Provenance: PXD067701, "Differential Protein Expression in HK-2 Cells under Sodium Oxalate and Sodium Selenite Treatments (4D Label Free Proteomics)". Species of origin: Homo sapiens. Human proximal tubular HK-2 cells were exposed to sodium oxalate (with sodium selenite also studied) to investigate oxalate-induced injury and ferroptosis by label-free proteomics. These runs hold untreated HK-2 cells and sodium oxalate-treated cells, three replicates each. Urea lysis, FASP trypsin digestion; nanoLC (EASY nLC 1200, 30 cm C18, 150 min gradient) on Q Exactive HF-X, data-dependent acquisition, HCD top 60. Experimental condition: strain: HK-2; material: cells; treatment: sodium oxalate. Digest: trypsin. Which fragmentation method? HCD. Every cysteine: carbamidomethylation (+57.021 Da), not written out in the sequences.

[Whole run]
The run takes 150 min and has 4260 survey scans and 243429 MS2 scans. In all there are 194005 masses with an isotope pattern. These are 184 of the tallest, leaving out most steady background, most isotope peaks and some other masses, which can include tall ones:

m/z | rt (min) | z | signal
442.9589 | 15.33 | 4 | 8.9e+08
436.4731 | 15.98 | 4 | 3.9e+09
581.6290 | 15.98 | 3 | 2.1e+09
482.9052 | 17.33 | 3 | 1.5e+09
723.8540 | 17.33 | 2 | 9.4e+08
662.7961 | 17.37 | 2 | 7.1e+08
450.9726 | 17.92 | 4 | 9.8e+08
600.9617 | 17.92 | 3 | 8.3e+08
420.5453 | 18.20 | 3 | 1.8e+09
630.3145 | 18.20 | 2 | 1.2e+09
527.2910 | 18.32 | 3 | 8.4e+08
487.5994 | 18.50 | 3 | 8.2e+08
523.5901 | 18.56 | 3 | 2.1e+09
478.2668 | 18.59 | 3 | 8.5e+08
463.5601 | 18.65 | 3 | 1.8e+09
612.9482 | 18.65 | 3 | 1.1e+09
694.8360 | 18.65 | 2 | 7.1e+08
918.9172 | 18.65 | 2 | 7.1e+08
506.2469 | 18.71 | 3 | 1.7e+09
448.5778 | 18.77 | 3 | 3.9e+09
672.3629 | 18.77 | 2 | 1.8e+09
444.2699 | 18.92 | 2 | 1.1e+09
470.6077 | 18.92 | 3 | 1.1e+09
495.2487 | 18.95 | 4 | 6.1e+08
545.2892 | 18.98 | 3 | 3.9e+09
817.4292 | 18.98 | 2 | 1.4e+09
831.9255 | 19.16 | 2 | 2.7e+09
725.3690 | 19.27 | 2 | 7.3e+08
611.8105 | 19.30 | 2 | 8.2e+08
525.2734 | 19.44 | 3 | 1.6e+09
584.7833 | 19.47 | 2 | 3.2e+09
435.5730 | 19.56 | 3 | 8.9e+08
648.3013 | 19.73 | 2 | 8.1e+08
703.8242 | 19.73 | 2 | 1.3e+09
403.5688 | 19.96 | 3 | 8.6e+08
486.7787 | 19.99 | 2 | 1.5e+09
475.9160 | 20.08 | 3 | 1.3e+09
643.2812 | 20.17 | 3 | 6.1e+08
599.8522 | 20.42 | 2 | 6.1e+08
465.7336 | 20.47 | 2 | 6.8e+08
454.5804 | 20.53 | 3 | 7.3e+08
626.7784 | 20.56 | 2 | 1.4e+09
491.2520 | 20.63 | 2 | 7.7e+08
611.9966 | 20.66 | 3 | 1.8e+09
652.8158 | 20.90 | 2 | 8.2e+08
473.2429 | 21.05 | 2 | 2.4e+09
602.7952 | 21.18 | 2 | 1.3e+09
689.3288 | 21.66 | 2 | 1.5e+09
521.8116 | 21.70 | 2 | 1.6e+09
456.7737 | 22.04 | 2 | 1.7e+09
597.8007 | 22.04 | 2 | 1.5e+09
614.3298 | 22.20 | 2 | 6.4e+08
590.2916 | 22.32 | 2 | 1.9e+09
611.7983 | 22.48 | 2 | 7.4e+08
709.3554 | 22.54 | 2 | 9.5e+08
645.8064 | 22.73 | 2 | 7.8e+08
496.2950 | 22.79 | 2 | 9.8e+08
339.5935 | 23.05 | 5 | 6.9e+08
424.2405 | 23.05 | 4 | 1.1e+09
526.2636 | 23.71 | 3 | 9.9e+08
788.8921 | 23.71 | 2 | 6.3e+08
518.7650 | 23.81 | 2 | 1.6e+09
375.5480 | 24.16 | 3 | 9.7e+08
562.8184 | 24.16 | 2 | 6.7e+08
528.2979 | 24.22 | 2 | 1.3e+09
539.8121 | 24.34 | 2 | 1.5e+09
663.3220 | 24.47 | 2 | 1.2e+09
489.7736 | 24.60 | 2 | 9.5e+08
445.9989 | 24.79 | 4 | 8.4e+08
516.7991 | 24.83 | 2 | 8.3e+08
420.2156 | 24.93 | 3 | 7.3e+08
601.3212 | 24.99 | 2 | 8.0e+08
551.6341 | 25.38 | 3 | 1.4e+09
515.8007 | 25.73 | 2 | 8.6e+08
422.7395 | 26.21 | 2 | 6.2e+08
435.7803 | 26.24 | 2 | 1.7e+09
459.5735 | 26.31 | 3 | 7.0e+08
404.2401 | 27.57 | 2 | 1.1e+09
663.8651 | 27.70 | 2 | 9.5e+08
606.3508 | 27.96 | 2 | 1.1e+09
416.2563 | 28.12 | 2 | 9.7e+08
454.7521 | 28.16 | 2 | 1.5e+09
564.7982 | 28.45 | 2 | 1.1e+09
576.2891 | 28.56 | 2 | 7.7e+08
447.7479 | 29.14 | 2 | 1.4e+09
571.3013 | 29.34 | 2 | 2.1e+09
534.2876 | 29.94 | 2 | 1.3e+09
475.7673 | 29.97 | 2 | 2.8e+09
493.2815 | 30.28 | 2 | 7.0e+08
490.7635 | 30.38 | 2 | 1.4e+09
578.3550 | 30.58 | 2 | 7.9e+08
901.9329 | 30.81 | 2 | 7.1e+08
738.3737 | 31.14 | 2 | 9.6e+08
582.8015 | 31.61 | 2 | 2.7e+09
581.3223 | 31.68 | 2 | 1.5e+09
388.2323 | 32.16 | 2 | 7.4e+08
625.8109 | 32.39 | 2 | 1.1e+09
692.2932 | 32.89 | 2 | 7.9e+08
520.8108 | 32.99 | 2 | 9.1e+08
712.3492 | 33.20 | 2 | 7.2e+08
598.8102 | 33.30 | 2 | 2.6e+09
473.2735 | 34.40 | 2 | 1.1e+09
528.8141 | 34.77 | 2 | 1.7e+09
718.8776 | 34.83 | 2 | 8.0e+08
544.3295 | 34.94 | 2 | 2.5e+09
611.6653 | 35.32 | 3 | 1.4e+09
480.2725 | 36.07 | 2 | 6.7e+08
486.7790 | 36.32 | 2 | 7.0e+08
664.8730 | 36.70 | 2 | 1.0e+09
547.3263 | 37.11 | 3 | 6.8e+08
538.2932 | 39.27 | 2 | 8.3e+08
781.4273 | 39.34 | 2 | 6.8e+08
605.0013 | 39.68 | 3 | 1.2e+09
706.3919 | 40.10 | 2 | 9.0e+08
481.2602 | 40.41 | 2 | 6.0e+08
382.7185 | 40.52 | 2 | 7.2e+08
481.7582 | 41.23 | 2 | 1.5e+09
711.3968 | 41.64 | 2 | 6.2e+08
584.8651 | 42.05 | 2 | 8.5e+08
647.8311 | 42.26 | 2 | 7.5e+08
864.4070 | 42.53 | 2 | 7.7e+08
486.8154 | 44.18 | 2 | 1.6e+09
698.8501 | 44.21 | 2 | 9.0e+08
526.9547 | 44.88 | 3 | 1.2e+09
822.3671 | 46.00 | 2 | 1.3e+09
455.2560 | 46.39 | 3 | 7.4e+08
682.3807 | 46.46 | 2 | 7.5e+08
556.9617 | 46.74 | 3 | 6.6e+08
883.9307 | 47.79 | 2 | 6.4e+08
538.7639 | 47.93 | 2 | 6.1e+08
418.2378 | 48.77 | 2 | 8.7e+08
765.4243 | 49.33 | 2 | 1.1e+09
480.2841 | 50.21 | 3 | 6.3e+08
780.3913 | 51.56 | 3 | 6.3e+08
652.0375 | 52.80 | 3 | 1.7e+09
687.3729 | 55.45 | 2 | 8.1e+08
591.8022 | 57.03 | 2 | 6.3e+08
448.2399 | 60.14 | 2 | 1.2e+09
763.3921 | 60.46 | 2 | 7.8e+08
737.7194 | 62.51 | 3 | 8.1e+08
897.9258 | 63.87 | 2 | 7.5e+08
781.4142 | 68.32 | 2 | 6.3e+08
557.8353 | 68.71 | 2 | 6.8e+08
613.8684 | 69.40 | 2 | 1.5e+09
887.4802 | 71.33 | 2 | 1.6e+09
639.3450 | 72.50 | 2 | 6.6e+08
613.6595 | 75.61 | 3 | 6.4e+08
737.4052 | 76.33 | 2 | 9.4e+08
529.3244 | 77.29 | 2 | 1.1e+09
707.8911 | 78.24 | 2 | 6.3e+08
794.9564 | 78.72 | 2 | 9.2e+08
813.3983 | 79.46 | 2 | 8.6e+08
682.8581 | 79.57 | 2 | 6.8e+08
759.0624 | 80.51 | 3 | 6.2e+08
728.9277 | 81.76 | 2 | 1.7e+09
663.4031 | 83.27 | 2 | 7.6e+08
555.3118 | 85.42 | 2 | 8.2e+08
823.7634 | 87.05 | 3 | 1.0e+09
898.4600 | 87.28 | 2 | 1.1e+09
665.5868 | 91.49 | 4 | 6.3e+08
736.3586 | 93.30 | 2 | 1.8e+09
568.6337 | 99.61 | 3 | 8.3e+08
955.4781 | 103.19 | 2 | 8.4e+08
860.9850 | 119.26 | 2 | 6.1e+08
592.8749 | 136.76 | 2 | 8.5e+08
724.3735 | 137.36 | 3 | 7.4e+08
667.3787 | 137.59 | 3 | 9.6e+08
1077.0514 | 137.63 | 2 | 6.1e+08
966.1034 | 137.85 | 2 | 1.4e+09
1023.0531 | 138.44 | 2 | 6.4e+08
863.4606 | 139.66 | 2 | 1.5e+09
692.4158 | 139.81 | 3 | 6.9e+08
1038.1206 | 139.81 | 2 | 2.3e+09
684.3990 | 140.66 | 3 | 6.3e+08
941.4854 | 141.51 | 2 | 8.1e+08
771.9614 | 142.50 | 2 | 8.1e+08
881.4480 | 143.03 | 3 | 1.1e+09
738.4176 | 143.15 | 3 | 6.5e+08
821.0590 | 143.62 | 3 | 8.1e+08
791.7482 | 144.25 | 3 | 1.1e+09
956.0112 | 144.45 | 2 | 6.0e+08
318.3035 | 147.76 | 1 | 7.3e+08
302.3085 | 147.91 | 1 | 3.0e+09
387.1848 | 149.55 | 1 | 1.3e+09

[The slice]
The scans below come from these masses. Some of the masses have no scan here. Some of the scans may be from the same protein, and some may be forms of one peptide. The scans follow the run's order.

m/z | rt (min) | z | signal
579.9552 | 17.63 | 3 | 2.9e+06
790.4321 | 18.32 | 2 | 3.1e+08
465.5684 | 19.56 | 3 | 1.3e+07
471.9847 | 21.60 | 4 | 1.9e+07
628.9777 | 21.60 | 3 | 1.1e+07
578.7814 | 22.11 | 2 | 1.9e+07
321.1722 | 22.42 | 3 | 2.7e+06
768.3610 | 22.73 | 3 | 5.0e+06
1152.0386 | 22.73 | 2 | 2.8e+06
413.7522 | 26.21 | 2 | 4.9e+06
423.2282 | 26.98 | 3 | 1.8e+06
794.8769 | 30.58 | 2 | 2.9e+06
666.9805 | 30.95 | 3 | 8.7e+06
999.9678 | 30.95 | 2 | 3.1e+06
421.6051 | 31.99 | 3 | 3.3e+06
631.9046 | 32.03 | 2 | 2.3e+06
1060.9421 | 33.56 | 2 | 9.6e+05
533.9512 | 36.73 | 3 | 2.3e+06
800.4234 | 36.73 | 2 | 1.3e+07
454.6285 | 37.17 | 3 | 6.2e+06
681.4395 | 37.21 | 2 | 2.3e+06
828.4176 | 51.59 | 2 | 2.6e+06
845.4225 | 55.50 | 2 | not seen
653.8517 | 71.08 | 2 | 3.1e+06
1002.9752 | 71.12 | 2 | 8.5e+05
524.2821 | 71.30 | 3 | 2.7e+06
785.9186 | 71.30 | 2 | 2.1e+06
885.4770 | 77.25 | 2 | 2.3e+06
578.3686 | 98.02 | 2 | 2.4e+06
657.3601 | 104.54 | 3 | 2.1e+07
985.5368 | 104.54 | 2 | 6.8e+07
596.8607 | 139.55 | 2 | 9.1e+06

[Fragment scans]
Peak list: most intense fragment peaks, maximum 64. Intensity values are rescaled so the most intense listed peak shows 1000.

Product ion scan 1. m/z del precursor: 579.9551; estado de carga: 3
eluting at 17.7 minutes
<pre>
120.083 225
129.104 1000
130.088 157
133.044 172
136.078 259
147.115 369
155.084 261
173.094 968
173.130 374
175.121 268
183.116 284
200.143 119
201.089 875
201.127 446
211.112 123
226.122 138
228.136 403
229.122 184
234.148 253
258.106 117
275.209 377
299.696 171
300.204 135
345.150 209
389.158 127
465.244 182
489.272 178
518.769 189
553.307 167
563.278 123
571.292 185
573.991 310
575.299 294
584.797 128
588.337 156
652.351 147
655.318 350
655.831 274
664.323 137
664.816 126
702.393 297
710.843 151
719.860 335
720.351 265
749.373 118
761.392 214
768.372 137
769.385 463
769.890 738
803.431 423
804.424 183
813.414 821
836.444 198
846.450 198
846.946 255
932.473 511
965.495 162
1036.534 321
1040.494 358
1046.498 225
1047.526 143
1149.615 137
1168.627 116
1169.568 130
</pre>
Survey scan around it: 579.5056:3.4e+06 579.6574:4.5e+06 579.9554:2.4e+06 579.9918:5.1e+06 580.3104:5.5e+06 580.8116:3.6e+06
Labelled peaks:
* 129.104 = y1-18
* 130.088 = y1-17
* 133.044 = imm C(cam)
* 147.115 = y1
* 173.094 = a2
* 201.089 = b2
* 234.148 = y2
* 518.769 = y9(2+)
* 655.318 = y11(2+)
* 710.843 = y12-18(2+)
* 719.860 = y12(2+)
* 769.385 = y13(2+)
* 769.890 = y13(2+) M+1
* 836.444 = y7
* 965.495 = y8
* 1036.534 = y9
* 1149.615 = y10
Possible identities:
1. AEVECLAESHQHLSK, probability 99%
Protein: Chromodomain-helicase-DNA-binding protein 4 (CHD4, Q14839) (or a close relative)

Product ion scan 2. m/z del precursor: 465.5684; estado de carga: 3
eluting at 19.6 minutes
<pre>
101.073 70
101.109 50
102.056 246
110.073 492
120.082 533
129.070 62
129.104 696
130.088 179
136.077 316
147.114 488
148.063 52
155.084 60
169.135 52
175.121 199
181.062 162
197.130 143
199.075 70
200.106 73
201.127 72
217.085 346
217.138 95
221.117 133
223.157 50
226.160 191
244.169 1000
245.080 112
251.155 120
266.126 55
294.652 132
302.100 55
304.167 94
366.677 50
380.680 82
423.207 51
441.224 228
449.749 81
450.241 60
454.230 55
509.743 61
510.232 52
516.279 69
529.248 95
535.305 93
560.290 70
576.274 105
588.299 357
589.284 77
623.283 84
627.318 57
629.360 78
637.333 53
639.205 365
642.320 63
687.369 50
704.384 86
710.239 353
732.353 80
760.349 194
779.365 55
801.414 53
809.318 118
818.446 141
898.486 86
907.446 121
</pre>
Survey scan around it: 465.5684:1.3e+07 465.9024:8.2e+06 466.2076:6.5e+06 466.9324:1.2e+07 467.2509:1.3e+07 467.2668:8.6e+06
Labelled peaks:
* 101.109 = imm K
* 102.056 = imm E
* 110.073 = imm H
* 129.104 = y1-18
* 130.088 = y1-17
* 136.077 = imm Y
* 147.114 = y1
* 217.085 = a2
* 244.169 = y2
* 245.080 = b2
* 266.126 = internal-GAH
* 302.100 = b3
* 380.680 = b7(2+)
* 509.743 = b9-18(2+)
* 529.248 = internal-HIYD
* 576.274 = b10(2+)
* 623.283 = b6
* 732.353 = a7
* 760.349 = b7
Possible identities:
1. DEGAHLHIYDPK, probability 99%
Protein: UDP-glucose 6-dehydrogenase (UGDH, O60701)

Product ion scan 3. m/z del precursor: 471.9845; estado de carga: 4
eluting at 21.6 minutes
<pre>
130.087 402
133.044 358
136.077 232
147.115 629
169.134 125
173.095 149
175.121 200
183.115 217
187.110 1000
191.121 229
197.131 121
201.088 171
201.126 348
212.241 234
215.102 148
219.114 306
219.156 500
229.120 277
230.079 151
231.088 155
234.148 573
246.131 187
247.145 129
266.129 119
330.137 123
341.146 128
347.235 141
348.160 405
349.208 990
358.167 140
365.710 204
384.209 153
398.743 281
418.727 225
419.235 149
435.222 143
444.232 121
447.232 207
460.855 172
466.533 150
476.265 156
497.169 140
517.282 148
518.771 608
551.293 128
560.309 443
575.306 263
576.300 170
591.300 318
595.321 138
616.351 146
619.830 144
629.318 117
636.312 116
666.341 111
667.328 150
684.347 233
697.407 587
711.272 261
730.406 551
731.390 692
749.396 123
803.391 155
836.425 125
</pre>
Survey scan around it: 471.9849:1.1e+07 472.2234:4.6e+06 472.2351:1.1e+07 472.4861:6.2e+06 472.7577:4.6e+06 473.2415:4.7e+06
Against scan 1, this peptide measures about 147.07 Da heavier. Shared peaks include that scan's y1, y2, y7 and y9(2+). Shifted by that mass: scan 1's b2 to 348.160 (b3 here).
Labelled peaks:
* 130.087 = y1-17
* 133.044 = imm C(cam)
* 147.115 = y1
* 191.121 = a2
* 219.114 = b2
* 234.148 = y2
* 347.235 = y3
* 348.160 = b3
* 358.167 = internal-EVE
* 418.727 = y7(2+)
* 419.235 = a4
* 447.232 = b4
* 518.771 = y9(2+)
* 575.306 = y10(2+)
* 595.321 = y5-17
* 731.390 = y6-18
* 749.396 = y6
* 836.425 = y7
Possible identities:
1. FAEVECLAESHQHLSK, probability 99%
Protein: Chromodomain-helicase-DNA-binding protein 4 (CHD4, Q14839)

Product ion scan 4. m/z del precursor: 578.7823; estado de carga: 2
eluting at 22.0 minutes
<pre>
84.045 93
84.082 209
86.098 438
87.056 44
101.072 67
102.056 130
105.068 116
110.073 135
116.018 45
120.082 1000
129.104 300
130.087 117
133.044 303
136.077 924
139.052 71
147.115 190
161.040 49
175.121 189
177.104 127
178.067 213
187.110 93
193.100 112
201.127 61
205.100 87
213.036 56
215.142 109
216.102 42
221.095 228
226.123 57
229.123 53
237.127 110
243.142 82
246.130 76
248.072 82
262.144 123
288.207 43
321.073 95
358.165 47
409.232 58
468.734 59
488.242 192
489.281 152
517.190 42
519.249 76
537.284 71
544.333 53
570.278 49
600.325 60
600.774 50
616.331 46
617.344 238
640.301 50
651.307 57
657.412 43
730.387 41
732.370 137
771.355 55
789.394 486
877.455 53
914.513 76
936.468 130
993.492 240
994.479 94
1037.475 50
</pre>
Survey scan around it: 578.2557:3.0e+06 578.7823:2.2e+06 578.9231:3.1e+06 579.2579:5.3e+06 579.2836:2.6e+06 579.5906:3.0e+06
Labelled peaks:
* 84.045 = imm Q-17
* 86.098 = imm L/I
* 87.056 = imm N
* 101.072 = imm Q
* 120.082 = imm F
* 136.077 = imm Y
* 175.121 = y1
* 177.104 = internal-GF-28
* 193.100 = a2
* 205.100 = internal-GF
* 216.102 = internal-QS
* 221.095 = b2
* 288.207 = y2
* 468.734 = y8(2+)
* 488.242 = y9-18(2+)
* 489.281 = y4
* 617.344 = y5
* 732.370 = y6
* 789.394 = y7
* 936.468 = y8
* 993.492 = y9
Possible identities:
1. YGFGDQSNLR, probability 99%
Protein: Saccharopine dehydrogenase-like oxidoreductase (SCCPDH, Q8NBX0)

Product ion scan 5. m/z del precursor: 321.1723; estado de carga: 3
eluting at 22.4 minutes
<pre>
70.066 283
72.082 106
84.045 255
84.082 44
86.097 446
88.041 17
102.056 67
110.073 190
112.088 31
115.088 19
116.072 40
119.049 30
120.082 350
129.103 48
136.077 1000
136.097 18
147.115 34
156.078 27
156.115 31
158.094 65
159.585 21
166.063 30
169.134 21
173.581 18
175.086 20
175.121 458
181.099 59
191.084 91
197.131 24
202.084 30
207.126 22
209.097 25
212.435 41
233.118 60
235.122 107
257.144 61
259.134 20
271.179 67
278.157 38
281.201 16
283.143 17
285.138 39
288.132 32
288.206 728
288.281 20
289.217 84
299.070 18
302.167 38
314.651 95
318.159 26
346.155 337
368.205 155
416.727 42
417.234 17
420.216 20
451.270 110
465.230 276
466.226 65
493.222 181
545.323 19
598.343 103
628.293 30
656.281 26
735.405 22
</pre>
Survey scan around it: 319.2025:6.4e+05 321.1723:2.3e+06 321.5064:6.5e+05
Labelled peaks:
* 70.066 = imm P
* 84.045 = imm E-18
* 86.097 = imm L/I
* 102.056 = a1
* 110.073 = imm H
* 112.088 = imm R-17
* 120.082 = imm F
* 136.077 = imm Y
* 158.094 = y1-17
* 173.581 = b3-18(2+)
* 175.121 = y1
* 207.126 = internal-PH-28
* 209.097 = b2-18
* 235.122 = internal-PH
* 257.144 = internal-HF-28
* 271.179 = y2-17
* 278.157 = y6(3+)
* 285.138 = internal-HF
* 288.206 = y2
* 346.155 = b3-18
* 368.205 = y5(2+)
* 416.727 = y6(2+)
* 451.270 = y3
* 493.222 = b4-18
* 598.343 = y4
* 656.281 = b5-18
* 735.405 = y5
Possible identities:
1. EPHFYLR, probability 99%
Protein: Forkhead box protein K1 (FOXK1, P85037)

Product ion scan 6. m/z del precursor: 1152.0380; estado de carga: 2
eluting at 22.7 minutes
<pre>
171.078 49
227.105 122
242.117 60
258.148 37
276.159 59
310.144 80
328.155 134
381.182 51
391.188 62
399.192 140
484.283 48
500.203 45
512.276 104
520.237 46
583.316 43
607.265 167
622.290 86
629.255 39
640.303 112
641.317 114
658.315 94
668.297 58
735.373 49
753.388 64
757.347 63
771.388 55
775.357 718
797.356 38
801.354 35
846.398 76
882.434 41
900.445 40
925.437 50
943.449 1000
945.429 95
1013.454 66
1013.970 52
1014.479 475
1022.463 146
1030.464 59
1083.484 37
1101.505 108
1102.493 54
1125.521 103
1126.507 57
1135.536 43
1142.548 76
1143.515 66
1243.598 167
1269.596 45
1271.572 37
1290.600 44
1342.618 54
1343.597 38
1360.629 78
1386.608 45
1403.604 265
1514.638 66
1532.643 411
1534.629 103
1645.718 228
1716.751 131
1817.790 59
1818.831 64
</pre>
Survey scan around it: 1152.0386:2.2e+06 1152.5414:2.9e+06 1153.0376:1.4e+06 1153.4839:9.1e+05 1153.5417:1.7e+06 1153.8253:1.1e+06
Labelled peaks:
* 171.078 = b2-18
* 227.105 = internal-PE
* 242.117 = b3-18
* 258.148 = y2-18
* 276.159 = y2
* 310.144 = internal-PET-18
* 328.155 = internal-PET
* 391.188 = y3
* 399.192 = internal-TAPE
* 500.203 = internal-PASED
* 512.276 = internal-PETAI
* 520.237 = y4
* 607.265 = y5
* 622.290 = y12(2+)
* 640.303 = b7-18
* 658.315 = b7
* 753.388 = b8-18
* 757.347 = y7-18
* 771.388 = b8
* 775.357 = y7
* 846.398 = y8
* 882.434 = b9-18
* 900.445 = b9
* 925.437 = y9-18
* 943.449 = y9
* 1013.454 = y19-18(2+)
* 1013.970 = y19-17(2+)
* 1014.479 = y10
* 1022.463 = y19(2+)
* 1125.521 = y11-17
* 1142.548 = y11
* 1143.515 = p-17(2+)
* 1243.598 = y12
* 1271.572 = b12-18
* 1342.618 = b13-18
* 1343.597 = b13-17
* 1360.629 = b13
* 1386.608 = y13-17
* 1403.604 = y13
* 1514.638 = y14-18
* 1532.643 = y14
* 1645.718 = y15
Possible identities:
1. STAPETAIECTQAPAPASEDEK, probability 99%
Protein: Chromodomain-helicase-DNA-binding protein 4 (CHD4, Q14839)

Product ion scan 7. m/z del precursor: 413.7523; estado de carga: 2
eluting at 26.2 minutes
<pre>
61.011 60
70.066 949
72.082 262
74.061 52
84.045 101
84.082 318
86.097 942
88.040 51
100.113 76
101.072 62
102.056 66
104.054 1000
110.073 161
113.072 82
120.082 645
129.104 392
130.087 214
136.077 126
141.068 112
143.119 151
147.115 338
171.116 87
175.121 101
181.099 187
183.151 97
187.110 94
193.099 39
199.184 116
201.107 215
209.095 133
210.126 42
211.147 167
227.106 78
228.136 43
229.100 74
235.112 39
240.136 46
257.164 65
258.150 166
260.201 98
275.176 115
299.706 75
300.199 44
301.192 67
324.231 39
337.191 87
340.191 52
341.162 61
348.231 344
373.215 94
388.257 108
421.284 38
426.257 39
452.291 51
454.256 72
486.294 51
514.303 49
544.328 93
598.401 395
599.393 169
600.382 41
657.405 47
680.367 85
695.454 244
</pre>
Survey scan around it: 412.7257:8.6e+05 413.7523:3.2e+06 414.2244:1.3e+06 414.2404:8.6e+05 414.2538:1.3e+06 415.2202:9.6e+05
Labelled peaks:
* 70.066 = imm P
* 84.045 = imm Q-17
* 84.082 = imm K-17
* 86.097 = imm L/I
* 101.072 = imm Q
* 104.054 = imm M
* 129.104 = y1-18
* 130.087 = y1-17
* 147.115 = y1
* 183.151 = internal-PL-28
* 201.107 = a2
* 211.147 = internal-PL
* 229.100 = b2
* 257.164 = y2-18
* 258.150 = y2-17
* 275.176 = y2
* 299.706 = y5(2+)
* 324.231 = internal-PLI
* 348.231 = y6(2+)
* 388.257 = y3
* 421.284 = internal-PPLI
* 452.291 = internal-PLIQ
* 598.401 = y5
* 695.454 = y6
Possible identities:
1. MPPLIQK, probability 95%
Protein: Transportin-1 (TNPO1, Q92973) (or a close relative)

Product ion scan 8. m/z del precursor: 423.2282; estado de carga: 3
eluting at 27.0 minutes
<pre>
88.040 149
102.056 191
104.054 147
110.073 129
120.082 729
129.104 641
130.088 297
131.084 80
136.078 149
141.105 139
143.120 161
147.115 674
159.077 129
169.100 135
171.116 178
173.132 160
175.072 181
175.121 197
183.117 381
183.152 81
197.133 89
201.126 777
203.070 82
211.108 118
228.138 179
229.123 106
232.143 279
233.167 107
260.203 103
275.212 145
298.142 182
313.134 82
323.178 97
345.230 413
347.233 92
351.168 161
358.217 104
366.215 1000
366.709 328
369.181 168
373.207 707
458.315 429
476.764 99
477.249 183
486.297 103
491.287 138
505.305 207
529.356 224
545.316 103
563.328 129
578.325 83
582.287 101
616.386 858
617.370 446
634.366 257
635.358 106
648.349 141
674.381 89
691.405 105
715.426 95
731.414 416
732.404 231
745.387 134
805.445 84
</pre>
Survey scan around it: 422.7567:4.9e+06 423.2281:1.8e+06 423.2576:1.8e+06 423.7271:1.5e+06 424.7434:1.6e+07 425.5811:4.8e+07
Labelled peaks:
* 88.040 = a1
* 120.082 = imm F
* 129.104 = y1-18
* 130.088 = y1-17
* 147.115 = y1
* 175.072 = a2
* 203.070 = b2
* 275.212 = y2
* 298.142 = b3-18
* 373.207 = y3-17
* 476.764 = y8(2+)
* 491.287 = y4
* 674.381 = y6-17
* 691.405 = y6
* 805.445 = y7
Possible identities:
1. DSLFNTVTDKK, probability 99%
Protein: UDP-glucose 6-dehydrogenase (UGDH, O60701)

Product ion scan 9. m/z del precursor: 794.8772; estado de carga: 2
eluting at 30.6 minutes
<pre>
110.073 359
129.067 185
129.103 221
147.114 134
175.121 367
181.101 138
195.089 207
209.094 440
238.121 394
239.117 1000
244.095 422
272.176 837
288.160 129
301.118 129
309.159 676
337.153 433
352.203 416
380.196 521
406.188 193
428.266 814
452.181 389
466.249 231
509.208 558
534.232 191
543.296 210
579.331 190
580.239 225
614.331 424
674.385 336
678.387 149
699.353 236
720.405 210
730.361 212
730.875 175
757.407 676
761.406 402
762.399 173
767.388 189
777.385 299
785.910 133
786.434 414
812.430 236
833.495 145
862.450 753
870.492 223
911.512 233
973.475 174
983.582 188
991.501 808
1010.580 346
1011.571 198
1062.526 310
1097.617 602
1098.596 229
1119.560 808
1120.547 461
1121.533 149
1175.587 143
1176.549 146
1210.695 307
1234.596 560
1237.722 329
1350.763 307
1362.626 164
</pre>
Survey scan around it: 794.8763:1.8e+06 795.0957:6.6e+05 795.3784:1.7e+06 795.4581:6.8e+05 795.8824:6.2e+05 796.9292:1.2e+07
Labelled peaks:
* 175.121 = y1
* 209.094 = b2-18
* 244.095 = internal-GAD
* 272.176 = y2
* 301.118 = internal-GADG
* 337.153 = b4-18
* 428.266 = y4
* 452.181 = b5-18
* 509.208 = b6-18
* 543.296 = y5
* 580.239 = b7-18
* 614.331 = y6
* 730.361 = y15(2+)
* 761.406 = y7
* 862.450 = y8
* 973.475 = y9-18
* 991.501 = y9
* 1062.526 = y10
* 1119.560 = y11
* 1234.596 = y12
* 1362.626 = y14
Possible identities:
1. EPGADGAETFADGVPR, probability 99%
Protein: Chromodomain-helicase-DNA-binding protein 4 (CHD4, Q14839) (or a close relative)

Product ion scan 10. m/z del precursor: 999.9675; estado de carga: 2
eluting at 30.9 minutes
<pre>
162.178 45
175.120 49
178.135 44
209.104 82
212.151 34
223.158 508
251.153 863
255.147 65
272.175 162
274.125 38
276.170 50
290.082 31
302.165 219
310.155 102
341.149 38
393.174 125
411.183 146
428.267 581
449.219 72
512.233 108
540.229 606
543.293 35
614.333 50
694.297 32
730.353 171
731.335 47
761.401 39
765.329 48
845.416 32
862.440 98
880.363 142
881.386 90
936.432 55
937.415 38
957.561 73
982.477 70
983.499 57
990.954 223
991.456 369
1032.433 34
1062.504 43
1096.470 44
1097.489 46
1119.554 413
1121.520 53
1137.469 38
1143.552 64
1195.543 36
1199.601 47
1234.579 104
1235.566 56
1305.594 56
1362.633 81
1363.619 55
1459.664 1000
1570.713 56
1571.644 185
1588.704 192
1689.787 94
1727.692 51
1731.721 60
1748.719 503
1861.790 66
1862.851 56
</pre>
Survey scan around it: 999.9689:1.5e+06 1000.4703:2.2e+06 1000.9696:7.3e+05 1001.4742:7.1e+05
Against scan 9, this peptide measures about 410.18 Da heavier. Recurring here: that scan's y6, y7, y8, y10, y11, y12, y14 and y15(2+).
Labelled peaks:
* 175.120 = y1
* 223.158 = a2
* 251.153 = b2
* 255.147 = y2-17
* 272.175 = y2
* 274.125 = internal-LC
* 290.082 = internal-CE
* 341.149 = internal-PGAD
* 393.174 = b3-18
* 411.183 = b3
* 428.267 = y4
* 512.233 = a4
* 540.229 = b4
* 543.293 = y5
* 614.333 = y6
* 694.297 = b6
* 730.353 = y15(2+)
* 761.401 = y7
* 765.329 = b7
* 845.416 = y8-17
* 862.440 = y8
* 880.363 = b8
* 990.954 = p-18(2+)
* 991.456 = p-17(2+)
* 1062.504 = y10
* 1119.554 = y11
* 1137.469 = b11
* 1234.579 = y12
* 1305.594 = y13
* 1362.633 = y14
* 1459.664 = y15
* 1570.713 = y16-18
* 1571.644 = b15
* 1588.704 = y16
* 1731.721 = y17-17
Possible identities:
1. HLCEPGADGAETFADGVPR, probability 99%
Protein: Chromodomain-helicase-DNA-binding protein 4 (CHD4, Q14839) (or a close relative)

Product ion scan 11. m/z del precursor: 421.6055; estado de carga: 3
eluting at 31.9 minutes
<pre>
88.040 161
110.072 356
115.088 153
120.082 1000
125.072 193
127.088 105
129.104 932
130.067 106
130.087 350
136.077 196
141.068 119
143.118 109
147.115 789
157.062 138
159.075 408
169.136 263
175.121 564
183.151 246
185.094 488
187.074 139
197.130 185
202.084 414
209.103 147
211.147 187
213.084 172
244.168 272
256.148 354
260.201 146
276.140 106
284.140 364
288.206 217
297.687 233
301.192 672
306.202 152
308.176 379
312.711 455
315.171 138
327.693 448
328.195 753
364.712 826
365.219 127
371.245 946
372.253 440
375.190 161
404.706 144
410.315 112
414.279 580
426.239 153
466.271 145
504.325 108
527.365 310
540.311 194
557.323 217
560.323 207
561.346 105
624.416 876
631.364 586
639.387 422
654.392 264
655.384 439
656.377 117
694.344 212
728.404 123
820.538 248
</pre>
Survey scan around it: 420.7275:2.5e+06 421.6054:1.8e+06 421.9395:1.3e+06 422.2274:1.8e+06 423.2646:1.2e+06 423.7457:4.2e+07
Labelled peaks:
* 129.104 = y1-18
* 130.087 = y1-17
* 147.115 = y1
* 202.084 = b2
* 244.168 = y2
* 301.192 = y3
* 312.711 = y6(2+)
* 315.171 = b3
* 414.279 = y4
* 426.239 = b4-17
* 527.365 = y5
* 540.311 = b5
* 624.416 = y6
* 639.387 = b6
* 820.538 = y8
Possible identities:
1. SNLKPVPLIGPK, probability 99%
Protein: Saccharopine dehydrogenase-like oxidoreductase (SCCPDH, Q8NBX0)

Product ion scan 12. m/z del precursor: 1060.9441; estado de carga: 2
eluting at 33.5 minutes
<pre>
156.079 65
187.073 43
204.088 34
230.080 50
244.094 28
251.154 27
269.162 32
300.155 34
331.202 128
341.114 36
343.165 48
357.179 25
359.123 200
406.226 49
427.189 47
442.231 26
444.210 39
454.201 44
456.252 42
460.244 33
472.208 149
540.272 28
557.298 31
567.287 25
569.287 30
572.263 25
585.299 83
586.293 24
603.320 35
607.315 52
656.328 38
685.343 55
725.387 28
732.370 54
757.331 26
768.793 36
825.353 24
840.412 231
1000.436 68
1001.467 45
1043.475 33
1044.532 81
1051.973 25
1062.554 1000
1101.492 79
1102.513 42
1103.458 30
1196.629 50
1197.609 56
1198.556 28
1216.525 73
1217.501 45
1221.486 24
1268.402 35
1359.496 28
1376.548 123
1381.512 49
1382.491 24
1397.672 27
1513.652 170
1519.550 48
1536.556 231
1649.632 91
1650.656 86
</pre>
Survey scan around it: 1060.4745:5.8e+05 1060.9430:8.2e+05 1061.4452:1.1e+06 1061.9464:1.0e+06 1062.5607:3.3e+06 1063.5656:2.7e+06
Labelled peaks:
* 156.079 = y1
* 230.080 = b3
* 244.094 = internal-GGE
* 251.154 = y2-18
* 269.162 = y2
* 341.114 = b4-18
* 357.179 = internal-GGEL
* 359.123 = b4
* 406.226 = y3
* 444.210 = a5
* 454.201 = b5-18
* 472.208 = b5
* 557.298 = a6
* 567.287 = b6-18
* 569.287 = y4
* 585.299 = b6
* 656.328 = y5
* 768.793 = y12(2+)
* 840.412 = y7
* 1000.436 = y8
* 1101.492 = y9
* 1216.525 = y10
* 1376.548 = y11
* 1536.556 = y12
* 1649.632 = y13
Possible identities:
1. DGGELLCCDTCPSSYHIH, probability 99%
Protein: Chromodomain-helicase-DNA-binding protein 4 (CHD4, Q14839)

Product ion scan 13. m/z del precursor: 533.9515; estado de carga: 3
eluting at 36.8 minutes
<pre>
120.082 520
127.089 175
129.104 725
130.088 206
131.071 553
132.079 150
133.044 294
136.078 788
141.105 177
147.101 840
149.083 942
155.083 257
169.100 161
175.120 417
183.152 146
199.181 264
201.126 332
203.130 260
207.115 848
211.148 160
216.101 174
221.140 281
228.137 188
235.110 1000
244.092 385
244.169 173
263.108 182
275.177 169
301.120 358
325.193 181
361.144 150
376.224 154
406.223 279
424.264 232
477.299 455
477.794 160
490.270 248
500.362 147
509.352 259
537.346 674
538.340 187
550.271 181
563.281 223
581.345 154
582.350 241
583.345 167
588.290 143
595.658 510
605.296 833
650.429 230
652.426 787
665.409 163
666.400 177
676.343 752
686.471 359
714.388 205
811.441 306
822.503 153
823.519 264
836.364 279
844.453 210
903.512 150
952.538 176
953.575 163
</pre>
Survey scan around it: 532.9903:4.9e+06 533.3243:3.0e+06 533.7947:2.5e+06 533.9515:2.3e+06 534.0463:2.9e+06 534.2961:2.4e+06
Labelled peaks:
* 129.104 = y1-18
* 130.088 = y1-17
* 133.044 = imm C(cam)
* 183.152 = a2
* 201.126 = y2-17
* 211.148 = b2
* 275.177 = y3
* 376.224 = y4
* 490.270 = y5
* 509.352 = a6
* 537.346 = b6
* 605.296 = y6
* 650.429 = b7
* 676.343 = y7
* 836.364 = y8
Possible identities:
1. LPVGAVINCADNTGAK, probability 90%
Protein: Large ribosomal subunit protein uL14 (RPL23, P62829)

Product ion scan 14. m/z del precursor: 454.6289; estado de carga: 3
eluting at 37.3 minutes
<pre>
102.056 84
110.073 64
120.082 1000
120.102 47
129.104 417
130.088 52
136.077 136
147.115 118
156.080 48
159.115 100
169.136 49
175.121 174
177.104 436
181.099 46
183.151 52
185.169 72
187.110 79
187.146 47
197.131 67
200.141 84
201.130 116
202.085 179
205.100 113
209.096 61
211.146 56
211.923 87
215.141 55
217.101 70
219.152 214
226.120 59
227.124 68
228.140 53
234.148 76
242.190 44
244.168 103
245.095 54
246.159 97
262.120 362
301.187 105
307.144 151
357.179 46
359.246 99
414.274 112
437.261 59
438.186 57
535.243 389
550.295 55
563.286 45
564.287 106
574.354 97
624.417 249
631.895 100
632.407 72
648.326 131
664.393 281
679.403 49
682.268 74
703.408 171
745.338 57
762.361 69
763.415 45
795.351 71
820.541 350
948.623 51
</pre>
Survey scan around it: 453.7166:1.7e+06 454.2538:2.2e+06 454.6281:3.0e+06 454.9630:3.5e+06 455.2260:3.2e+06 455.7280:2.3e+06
Against scan 11, this peptide measures about 99.07 Da heavier. Recurring here: scan 11's y1, y2, y3, y4, y6 and y8.
Labelled peaks:
* 129.104 = y1-18
* 130.088 = y1-17
* 147.115 = y1
* 159.115 = a2
* 187.110 = b2
* 244.168 = y2
* 301.187 = y3
* 414.274 = y4
* 624.417 = y6
* 631.895 = y12(2+)
* 820.541 = y8
* 948.623 = y9
Possible identities:
1. VSNLKPVPLIGPK, probability 99%
Protein: Saccharopine dehydrogenase-like oxidoreductase (SCCPDH, Q8NBX0)

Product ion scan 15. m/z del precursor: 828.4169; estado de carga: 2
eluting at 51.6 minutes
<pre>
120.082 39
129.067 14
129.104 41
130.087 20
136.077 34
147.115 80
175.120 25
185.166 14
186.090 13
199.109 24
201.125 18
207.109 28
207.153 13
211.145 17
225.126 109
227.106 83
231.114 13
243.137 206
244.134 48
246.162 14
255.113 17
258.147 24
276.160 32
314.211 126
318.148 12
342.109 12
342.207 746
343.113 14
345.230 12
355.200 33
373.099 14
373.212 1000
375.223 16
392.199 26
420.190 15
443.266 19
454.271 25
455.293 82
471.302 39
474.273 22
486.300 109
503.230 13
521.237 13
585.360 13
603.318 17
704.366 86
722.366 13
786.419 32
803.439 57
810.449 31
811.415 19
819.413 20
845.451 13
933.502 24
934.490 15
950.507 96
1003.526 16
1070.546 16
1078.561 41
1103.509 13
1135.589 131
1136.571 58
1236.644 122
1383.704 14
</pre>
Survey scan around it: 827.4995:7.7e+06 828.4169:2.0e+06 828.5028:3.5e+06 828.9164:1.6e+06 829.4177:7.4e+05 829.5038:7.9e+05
Labelled peaks:
* 120.082 = imm F
* 129.067 = b2
* 175.120 = y1
* 246.162 = y2
* 255.113 = b4-18
* 345.230 = y3
* 392.199 = a5
* 420.190 = b5
* 474.273 = y4
* 503.230 = b6-18
* 521.237 = b6
* 603.318 = y5
* 704.366 = y6
* 786.419 = y7-17
* 803.439 = y7
* 819.413 = p-18(2+)
* 950.507 = y8
* 1078.561 = y9
* 1135.589 = y10
* 1236.644 = y11
* 1383.704 = y12
Possible identities:
1. GASGFTGQFVTEEVAR, probability 99%
Protein: Saccharopine dehydrogenase-like oxidoreductase (SCCPDH, Q8NBX0)

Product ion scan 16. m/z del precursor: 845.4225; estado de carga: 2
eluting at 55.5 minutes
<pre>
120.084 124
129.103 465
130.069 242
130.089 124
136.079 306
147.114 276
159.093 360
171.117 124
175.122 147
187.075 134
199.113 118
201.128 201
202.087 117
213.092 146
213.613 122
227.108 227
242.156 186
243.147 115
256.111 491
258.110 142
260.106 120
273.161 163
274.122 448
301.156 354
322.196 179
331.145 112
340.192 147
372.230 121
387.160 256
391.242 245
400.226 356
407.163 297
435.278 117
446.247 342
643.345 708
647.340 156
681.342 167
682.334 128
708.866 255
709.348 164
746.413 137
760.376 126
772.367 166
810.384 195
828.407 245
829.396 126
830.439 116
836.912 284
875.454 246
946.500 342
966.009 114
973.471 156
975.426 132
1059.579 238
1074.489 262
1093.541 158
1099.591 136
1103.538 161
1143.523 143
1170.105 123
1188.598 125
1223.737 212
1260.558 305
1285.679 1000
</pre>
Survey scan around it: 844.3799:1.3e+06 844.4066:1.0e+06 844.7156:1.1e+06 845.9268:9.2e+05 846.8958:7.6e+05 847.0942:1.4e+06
Labelled peaks:
* 129.103 = y1-18
* 130.089 = y1-17
* 147.114 = y1
* 159.093 = imm W
* 256.111 = b2-18
* 274.122 = b2
* 340.192 = internal-PEL
* 372.230 = y3-17
* 643.345 = y11(2+)
* 647.340 = y5
* 708.866 = y12(2+)
* 746.413 = y6
* 772.367 = b13(2+)
* 836.912 = p-17(2+)
* 875.454 = y7
* 946.500 = y8
* 1059.579 = y9
* 1285.679 = y11
Possible identities:
1. WSMPELAEVEENKK, probability 99%
Protein: Chromodomain-helicase-DNA-binding protein 4 (CHD4, Q14839)

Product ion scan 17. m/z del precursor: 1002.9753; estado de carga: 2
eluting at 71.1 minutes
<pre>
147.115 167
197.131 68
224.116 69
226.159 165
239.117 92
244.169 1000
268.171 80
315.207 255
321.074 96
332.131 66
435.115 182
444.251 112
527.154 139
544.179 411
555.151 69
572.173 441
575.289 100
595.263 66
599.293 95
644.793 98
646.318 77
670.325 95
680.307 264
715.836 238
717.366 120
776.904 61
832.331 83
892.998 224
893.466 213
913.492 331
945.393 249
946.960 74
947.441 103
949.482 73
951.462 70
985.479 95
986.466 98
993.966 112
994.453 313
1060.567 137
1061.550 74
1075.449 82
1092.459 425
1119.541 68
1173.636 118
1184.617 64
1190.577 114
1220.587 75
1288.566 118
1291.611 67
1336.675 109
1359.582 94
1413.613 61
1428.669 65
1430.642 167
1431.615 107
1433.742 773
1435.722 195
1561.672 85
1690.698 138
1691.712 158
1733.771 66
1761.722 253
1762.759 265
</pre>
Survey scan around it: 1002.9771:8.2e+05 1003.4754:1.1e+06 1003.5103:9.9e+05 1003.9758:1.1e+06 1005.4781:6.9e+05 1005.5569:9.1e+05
Labelled peaks:
* 147.115 = y1
* 197.131 = internal-PV
* 244.169 = y2
* 315.207 = y3
* 321.074 = b2
* 332.131 = internal-AME
* 435.115 = b3
* 444.251 = y4
* 544.179 = a4
* 555.151 = b4-17
* 572.173 = b4
* 575.289 = y5
* 595.263 = b9(2+)
* 599.293 = internal-PVAAME
* 644.793 = b10(2+)
* 646.318 = y6
* 680.307 = b11(2+)
* 715.836 = b12(2+)
* 717.366 = y7
* 776.904 = y14-18(2+)
* 913.492 = y9
* 945.393 = b7
* 993.966 = p-18(2+)
* 994.453 = p-17(2+)
* 1060.567 = y10
* 1092.459 = b8
* 1173.636 = y11
* 1288.566 = b10
* 1336.675 = y12
* 1359.582 = b11
* 1413.613 = b12-17
* 1430.642 = b12
* 1433.742 = y13
* 1561.672 = b13
* 1690.698 = b14
* 1691.712 = b14 M+1
* 1733.771 = a15
* 1761.722 = b15
Possible identities:
1. CCNHPYLFPVAAMEAPK, probability 99%
Protein: Chromodomain-helicase-DNA-binding protein 4 (CHD4, Q14839)

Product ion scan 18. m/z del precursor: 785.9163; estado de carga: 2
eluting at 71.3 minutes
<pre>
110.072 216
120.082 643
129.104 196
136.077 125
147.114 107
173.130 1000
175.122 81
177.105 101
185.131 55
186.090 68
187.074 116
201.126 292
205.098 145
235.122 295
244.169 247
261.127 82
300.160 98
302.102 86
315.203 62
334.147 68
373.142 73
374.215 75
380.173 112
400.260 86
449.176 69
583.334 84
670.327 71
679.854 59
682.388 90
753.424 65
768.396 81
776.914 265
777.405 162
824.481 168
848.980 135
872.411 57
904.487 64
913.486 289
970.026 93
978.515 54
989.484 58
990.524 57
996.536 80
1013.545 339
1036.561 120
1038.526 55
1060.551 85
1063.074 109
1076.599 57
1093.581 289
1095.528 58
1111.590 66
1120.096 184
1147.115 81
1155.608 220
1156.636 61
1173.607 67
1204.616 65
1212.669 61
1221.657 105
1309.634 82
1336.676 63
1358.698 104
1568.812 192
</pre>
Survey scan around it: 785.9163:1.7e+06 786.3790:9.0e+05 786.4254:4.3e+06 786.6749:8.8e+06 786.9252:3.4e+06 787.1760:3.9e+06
Against scan 17, the neutral mass is about 434.12 Da lighter. Shared peaks include scan 17's y1, y2, y3, y9, y10 and y12. Shifted by that mass: that scan's b12 to 996.536 (b9 here).
Labelled peaks:
* 110.072 = imm H
* 120.082 = imm F
* 129.104 = y1-18
* 136.077 = imm Y
* 147.114 = y1
* 235.122 = b2
* 244.169 = y2
* 315.203 = y3
* 380.173 = b3-18
* 776.914 = p-18(2+)
* 777.405 = p-17(2+)
* 913.486 = y9
* 978.515 = b9-18
* 996.536 = b9
* 1060.551 = y10
* 1155.608 = y11-18
* 1156.636 = y11-17
* 1309.634 = b12-18
* 1336.676 = y12
Possible identities:
1. HPYLFPVAAMEAPK, probability 99%
Protein: Chromodomain-helicase-DNA-binding protein 4 (CHD4, Q14839)

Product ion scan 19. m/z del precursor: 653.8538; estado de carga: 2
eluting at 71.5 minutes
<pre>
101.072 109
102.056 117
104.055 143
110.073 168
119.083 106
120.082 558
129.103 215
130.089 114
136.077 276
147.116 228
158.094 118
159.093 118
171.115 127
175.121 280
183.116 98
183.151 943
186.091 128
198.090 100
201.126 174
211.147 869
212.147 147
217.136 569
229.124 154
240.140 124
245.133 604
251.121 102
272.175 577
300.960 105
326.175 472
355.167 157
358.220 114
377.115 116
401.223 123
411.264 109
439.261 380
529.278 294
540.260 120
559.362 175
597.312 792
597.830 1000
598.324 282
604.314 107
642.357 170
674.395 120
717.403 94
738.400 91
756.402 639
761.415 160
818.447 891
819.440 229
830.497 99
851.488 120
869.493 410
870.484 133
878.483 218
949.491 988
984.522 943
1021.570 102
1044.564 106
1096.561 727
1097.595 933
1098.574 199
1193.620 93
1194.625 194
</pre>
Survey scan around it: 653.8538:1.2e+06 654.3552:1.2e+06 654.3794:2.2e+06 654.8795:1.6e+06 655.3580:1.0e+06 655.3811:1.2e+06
Labelled peaks:
* 104.055 = imm M
* 120.082 = imm F
* 158.094 = y1-17
* 175.121 = y1
* 183.151 = a2
* 211.147 = b2
* 358.220 = b3
* 559.362 = y5
* 597.312 = y11(2+)
* 674.395 = y6
* 761.415 = y7
* 818.447 = y8
* 949.491 = y9
* 1096.561 = y10
* 1193.620 = y11
Possible identities:
1. IPFMGSDVSVVR, probability 99%
Protein: Saccharopine dehydrogenase-like oxidoreductase (SCCPDH, Q8NBX0)

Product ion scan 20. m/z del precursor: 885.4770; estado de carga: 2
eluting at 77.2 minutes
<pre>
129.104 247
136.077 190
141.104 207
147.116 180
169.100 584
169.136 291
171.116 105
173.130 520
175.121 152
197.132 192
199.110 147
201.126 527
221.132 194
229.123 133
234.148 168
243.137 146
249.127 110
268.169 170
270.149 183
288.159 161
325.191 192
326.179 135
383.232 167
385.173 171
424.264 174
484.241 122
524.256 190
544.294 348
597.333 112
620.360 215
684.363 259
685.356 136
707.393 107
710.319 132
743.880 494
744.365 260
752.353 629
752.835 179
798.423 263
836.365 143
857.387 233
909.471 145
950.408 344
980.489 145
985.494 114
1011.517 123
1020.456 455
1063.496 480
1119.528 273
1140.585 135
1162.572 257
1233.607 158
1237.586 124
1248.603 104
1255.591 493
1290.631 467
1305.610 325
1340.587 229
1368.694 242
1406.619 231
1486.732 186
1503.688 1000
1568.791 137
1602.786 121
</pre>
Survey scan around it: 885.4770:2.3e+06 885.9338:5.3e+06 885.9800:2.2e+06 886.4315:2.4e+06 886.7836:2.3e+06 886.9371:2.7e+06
Labelled peaks:
* 129.104 = y1-18
* 147.116 = y1
* 171.116 = b2
* 201.126 = y2-17
* 268.169 = internal-GLP
* 325.191 = internal-PVGA
* 424.264 = internal-PVGAV
* 743.880 = y15(2+)
* 836.365 = y8
* 950.408 = y9
* 1063.496 = y10
* 1162.572 = y11
* 1233.607 = y12
* 1290.631 = y13
* 1486.732 = y15
Possible identities:
1. LGLPVGAVINCADNTGAK, probability 99%
Protein: Large ribosomal subunit protein uL14 (RPL23, P62829)

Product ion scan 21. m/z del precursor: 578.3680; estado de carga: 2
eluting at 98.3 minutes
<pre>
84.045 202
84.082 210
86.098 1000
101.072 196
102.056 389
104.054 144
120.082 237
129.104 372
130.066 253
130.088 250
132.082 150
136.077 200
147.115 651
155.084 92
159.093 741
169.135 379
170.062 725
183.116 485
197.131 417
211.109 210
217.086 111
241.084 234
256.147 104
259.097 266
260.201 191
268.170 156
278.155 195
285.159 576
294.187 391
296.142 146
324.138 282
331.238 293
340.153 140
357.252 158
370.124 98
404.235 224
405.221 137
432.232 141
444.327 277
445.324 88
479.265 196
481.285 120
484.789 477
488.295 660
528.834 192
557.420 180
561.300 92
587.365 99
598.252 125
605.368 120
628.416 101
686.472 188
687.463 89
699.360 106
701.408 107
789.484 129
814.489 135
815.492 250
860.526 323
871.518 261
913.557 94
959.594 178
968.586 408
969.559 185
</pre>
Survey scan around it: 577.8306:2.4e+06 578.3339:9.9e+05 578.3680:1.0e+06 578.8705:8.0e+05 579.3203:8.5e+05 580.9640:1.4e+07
Labelled peaks:
* 84.082 = imm K-17
* 86.098 = imm L/I
* 120.082 = imm F
* 129.104 = y1-18
* 130.088 = y1-17
* 147.115 = y1
* 169.135 = a2
* 197.131 = b2
* 260.201 = y2
* 268.170 = internal-PVA
* 294.187 = y5-18(2+)
* 357.252 = y3
* 528.834 = y10(2+)
* 587.365 = y5-18
* 605.368 = y5
* 789.484 = y7
* 860.526 = y8
* 959.594 = y9
Possible identities:
1. VPVAALFTPLK, probability 99%
Protein: Protein transport protein Sec23A (SEC23A, Q15436)

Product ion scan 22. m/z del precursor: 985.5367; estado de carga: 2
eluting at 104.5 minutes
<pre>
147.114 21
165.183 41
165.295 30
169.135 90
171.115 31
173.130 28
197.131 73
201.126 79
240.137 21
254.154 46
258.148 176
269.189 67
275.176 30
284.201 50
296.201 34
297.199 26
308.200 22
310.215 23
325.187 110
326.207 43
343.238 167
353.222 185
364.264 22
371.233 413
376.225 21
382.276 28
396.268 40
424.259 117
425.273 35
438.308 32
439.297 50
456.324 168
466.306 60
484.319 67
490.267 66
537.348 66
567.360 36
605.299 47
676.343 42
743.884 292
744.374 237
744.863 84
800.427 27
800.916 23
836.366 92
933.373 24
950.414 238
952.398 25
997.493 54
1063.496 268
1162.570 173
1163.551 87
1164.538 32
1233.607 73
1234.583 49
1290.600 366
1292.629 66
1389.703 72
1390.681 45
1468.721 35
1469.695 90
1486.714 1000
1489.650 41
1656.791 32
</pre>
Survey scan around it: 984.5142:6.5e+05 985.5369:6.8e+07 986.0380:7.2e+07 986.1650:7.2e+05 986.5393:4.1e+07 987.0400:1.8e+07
Relative to scan 20, this peptide measures about 200.12 Da heavier. The peaks in common include scan 20's y1, y8, y9, y10, y11, y12 and y15(2+). Moved by the same mass: scan 20's b2 to 371.233 (b4 here).
Labelled peaks:
* 147.114 = y1
* 169.135 = internal-PV-28
* 171.115 = internal-LG
* 173.130 = a2
* 197.131 = internal-PV
* 201.126 = b2
* 254.154 = internal-PVG
* 258.148 = y3-17
* 275.176 = y3
* 284.201 = internal-LGL
* 296.201 = b3-18
* 310.215 = internal-LPV
* 343.238 = a4
* 353.222 = b4-18
* 371.233 = b4
* 376.225 = y4
* 424.259 = internal-PVGAV
* 456.324 = a5
* 466.306 = b5-18
* 484.319 = b5
* 490.267 = y5
* 537.348 = internal-PVGAVI
* 605.299 = y6
* 676.343 = y7
* 743.884 = y15(2+)
* 800.427 = y16(2+)
* 836.366 = y8
* 933.373 = y9-17
* 950.414 = y9
* 1063.496 = y10
* 1162.570 = y11
* 1233.607 = y12
* 1389.703 = y14
* 1468.721 = y15-18
Possible identities:
1. ISLGLPVGAVINCADNTGAK, probability 98%
Protein: Large ribosomal subunit protein uL14 (RPL23, P62829)

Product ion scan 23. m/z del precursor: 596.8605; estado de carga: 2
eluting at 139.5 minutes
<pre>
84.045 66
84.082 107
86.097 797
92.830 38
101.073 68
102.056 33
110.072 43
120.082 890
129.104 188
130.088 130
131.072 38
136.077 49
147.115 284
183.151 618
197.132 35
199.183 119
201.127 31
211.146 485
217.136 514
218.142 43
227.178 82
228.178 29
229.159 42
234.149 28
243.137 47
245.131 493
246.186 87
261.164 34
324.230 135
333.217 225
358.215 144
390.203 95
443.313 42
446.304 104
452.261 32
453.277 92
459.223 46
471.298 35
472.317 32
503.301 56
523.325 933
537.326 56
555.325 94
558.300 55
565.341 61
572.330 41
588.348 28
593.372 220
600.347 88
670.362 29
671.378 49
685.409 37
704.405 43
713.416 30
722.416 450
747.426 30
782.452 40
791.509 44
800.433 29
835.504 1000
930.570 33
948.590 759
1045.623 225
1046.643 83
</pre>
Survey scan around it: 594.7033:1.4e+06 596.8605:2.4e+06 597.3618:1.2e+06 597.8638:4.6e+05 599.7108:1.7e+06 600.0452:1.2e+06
Labelled peaks:
* 84.045 = imm E-18
* 84.082 = imm K-17
* 86.097 = imm L/I
* 102.056 = imm E
* 120.082 = imm F
* 129.104 = y1-18
* 130.088 = y1-17
* 147.115 = y1
* 183.151 = internal-PL-28
* 199.183 = internal-LL-28
* 201.127 = internal-LS
* 211.146 = internal-PL
* 217.136 = a2
* 227.178 = internal-LL
* 229.159 = y2-17
* 243.137 = internal-LE
* 245.131 = b2
* 246.186 = y2
* 261.164 = internal-FL
* 324.230 = internal-PLL
* 333.217 = y3
* 358.215 = b3
* 446.304 = y4
* 453.277 = internal-PLLE
* 471.298 = b4
* 523.325 = y9(2+)
* 588.348 = p-17(2+)
* 593.372 = y5
* 600.347 = b5
* 704.405 = y6-18
* 722.416 = y6
* 747.426 = b6
* 835.504 = y7
* 930.570 = y8-18
* 948.590 = y8
Possible identities:
1. FPLLEFLSVK, probability 99%
Protein: Eukaryotic translation initiation factor 3 subunit E (EIF3E, P60228)

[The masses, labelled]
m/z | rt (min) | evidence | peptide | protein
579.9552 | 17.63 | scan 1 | AEVECLAESHQHLSK | CHD4 (or a close relative)
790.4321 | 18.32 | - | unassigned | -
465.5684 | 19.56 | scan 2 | DEGAHLHIYDPK | UGDH
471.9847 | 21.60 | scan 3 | FAEVECLAESHQHLSK | CHD4
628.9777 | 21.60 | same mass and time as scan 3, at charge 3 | FAEVECLAESHQHLSK | CHD4
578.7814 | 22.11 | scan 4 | YGFGDQSNLR | SCCPDH
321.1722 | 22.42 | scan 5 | EPHFYLR | FOXK1
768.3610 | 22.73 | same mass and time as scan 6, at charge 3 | STAPETAIECTQAPAPASEDEK | CHD4
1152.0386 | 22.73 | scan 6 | STAPETAIECTQAPAPASEDEK | CHD4
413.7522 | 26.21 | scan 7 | MPPLIQK | TNPO1 (or a close relative)
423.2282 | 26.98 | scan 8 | DSLFNTVTDKK | UGDH
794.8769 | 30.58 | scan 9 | EPGADGAETFADGVPR | CHD4 (or a close relative)
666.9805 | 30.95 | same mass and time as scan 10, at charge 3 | HLCEPGADGAETFADGVPR | CHD4 (or a close relative)
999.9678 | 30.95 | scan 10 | HLCEPGADGAETFADGVPR | CHD4 (or a close relative)
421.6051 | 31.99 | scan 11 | SNLKPVPLIGPK | SCCPDH
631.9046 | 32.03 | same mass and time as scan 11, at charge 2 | SNLKPVPLIGPK | SCCPDH
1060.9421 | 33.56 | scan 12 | DGGELLCCDTCPSSYHIH | CHD4
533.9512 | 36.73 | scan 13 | LPVGAVINCADNTGAK | RPL23
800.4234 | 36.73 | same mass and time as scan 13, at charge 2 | LPVGAVINCADNTGAK | RPL23
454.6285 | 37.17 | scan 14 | VSNLKPVPLIGPK | SCCPDH
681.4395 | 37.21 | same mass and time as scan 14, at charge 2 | VSNLKPVPLIGPK | SCCPDH
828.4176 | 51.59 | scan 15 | GASGFTGQFVTEEVAR | SCCPDH
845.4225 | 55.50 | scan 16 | WSMPELAEVEENKK | CHD4
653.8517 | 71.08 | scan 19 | IPFMGSDVSVVR | SCCPDH
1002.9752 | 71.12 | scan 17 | CCNHPYLFPVAAMEAPK | CHD4
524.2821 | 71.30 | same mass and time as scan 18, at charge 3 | HPYLFPVAAMEAPK | CHD4
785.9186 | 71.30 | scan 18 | HPYLFPVAAMEAPK | CHD4
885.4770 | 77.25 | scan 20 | LGLPVGAVINCADNTGAK | RPL23
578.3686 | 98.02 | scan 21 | VPVAALFTPLK | SEC23A
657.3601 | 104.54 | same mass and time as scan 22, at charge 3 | ISLGLPVGAVINCADNTGAK | RPL23
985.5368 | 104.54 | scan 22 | ISLGLPVGAVINCADNTGAK | RPL23
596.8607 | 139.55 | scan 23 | FPLLEFLSVK | EIF3E

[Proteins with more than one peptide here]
- Scans 1, 3, 6, 9, 10, 12, 16, 17 and 18: 9 peptides of Chromodomain-helicase-DNA-binding protein 4 (CHD4, Q14839). These scans cover residues 457-474, 1018-1034, 1466-1484, 1516-1529, 1585-1606 and 1822-1837 of its 1912 residues. 3 of the peptides could also come from a close relative.
- Scans 2 and 8: 2 peptides of UDP-glucose 6-dehydrogenase (UGDH, O60701). These scans cover residues 320-330 and 359-370 of its 494 residues.
- Scans 4, 11, 14, 15 and 19: 5 peptides of Saccharopine dehydrogenase-like oxidoreductase (SCCPDH, Q8NBX0). These scans cover residues 14-29, 202-211, 216-228 and 246-257 of its 429 residues.
- Scans 13, 20 and 22: 3 peptides of Large ribosomal subunit protein uL14 (RPL23, P62829). These scans cover residues 16-35 of its 140 residues.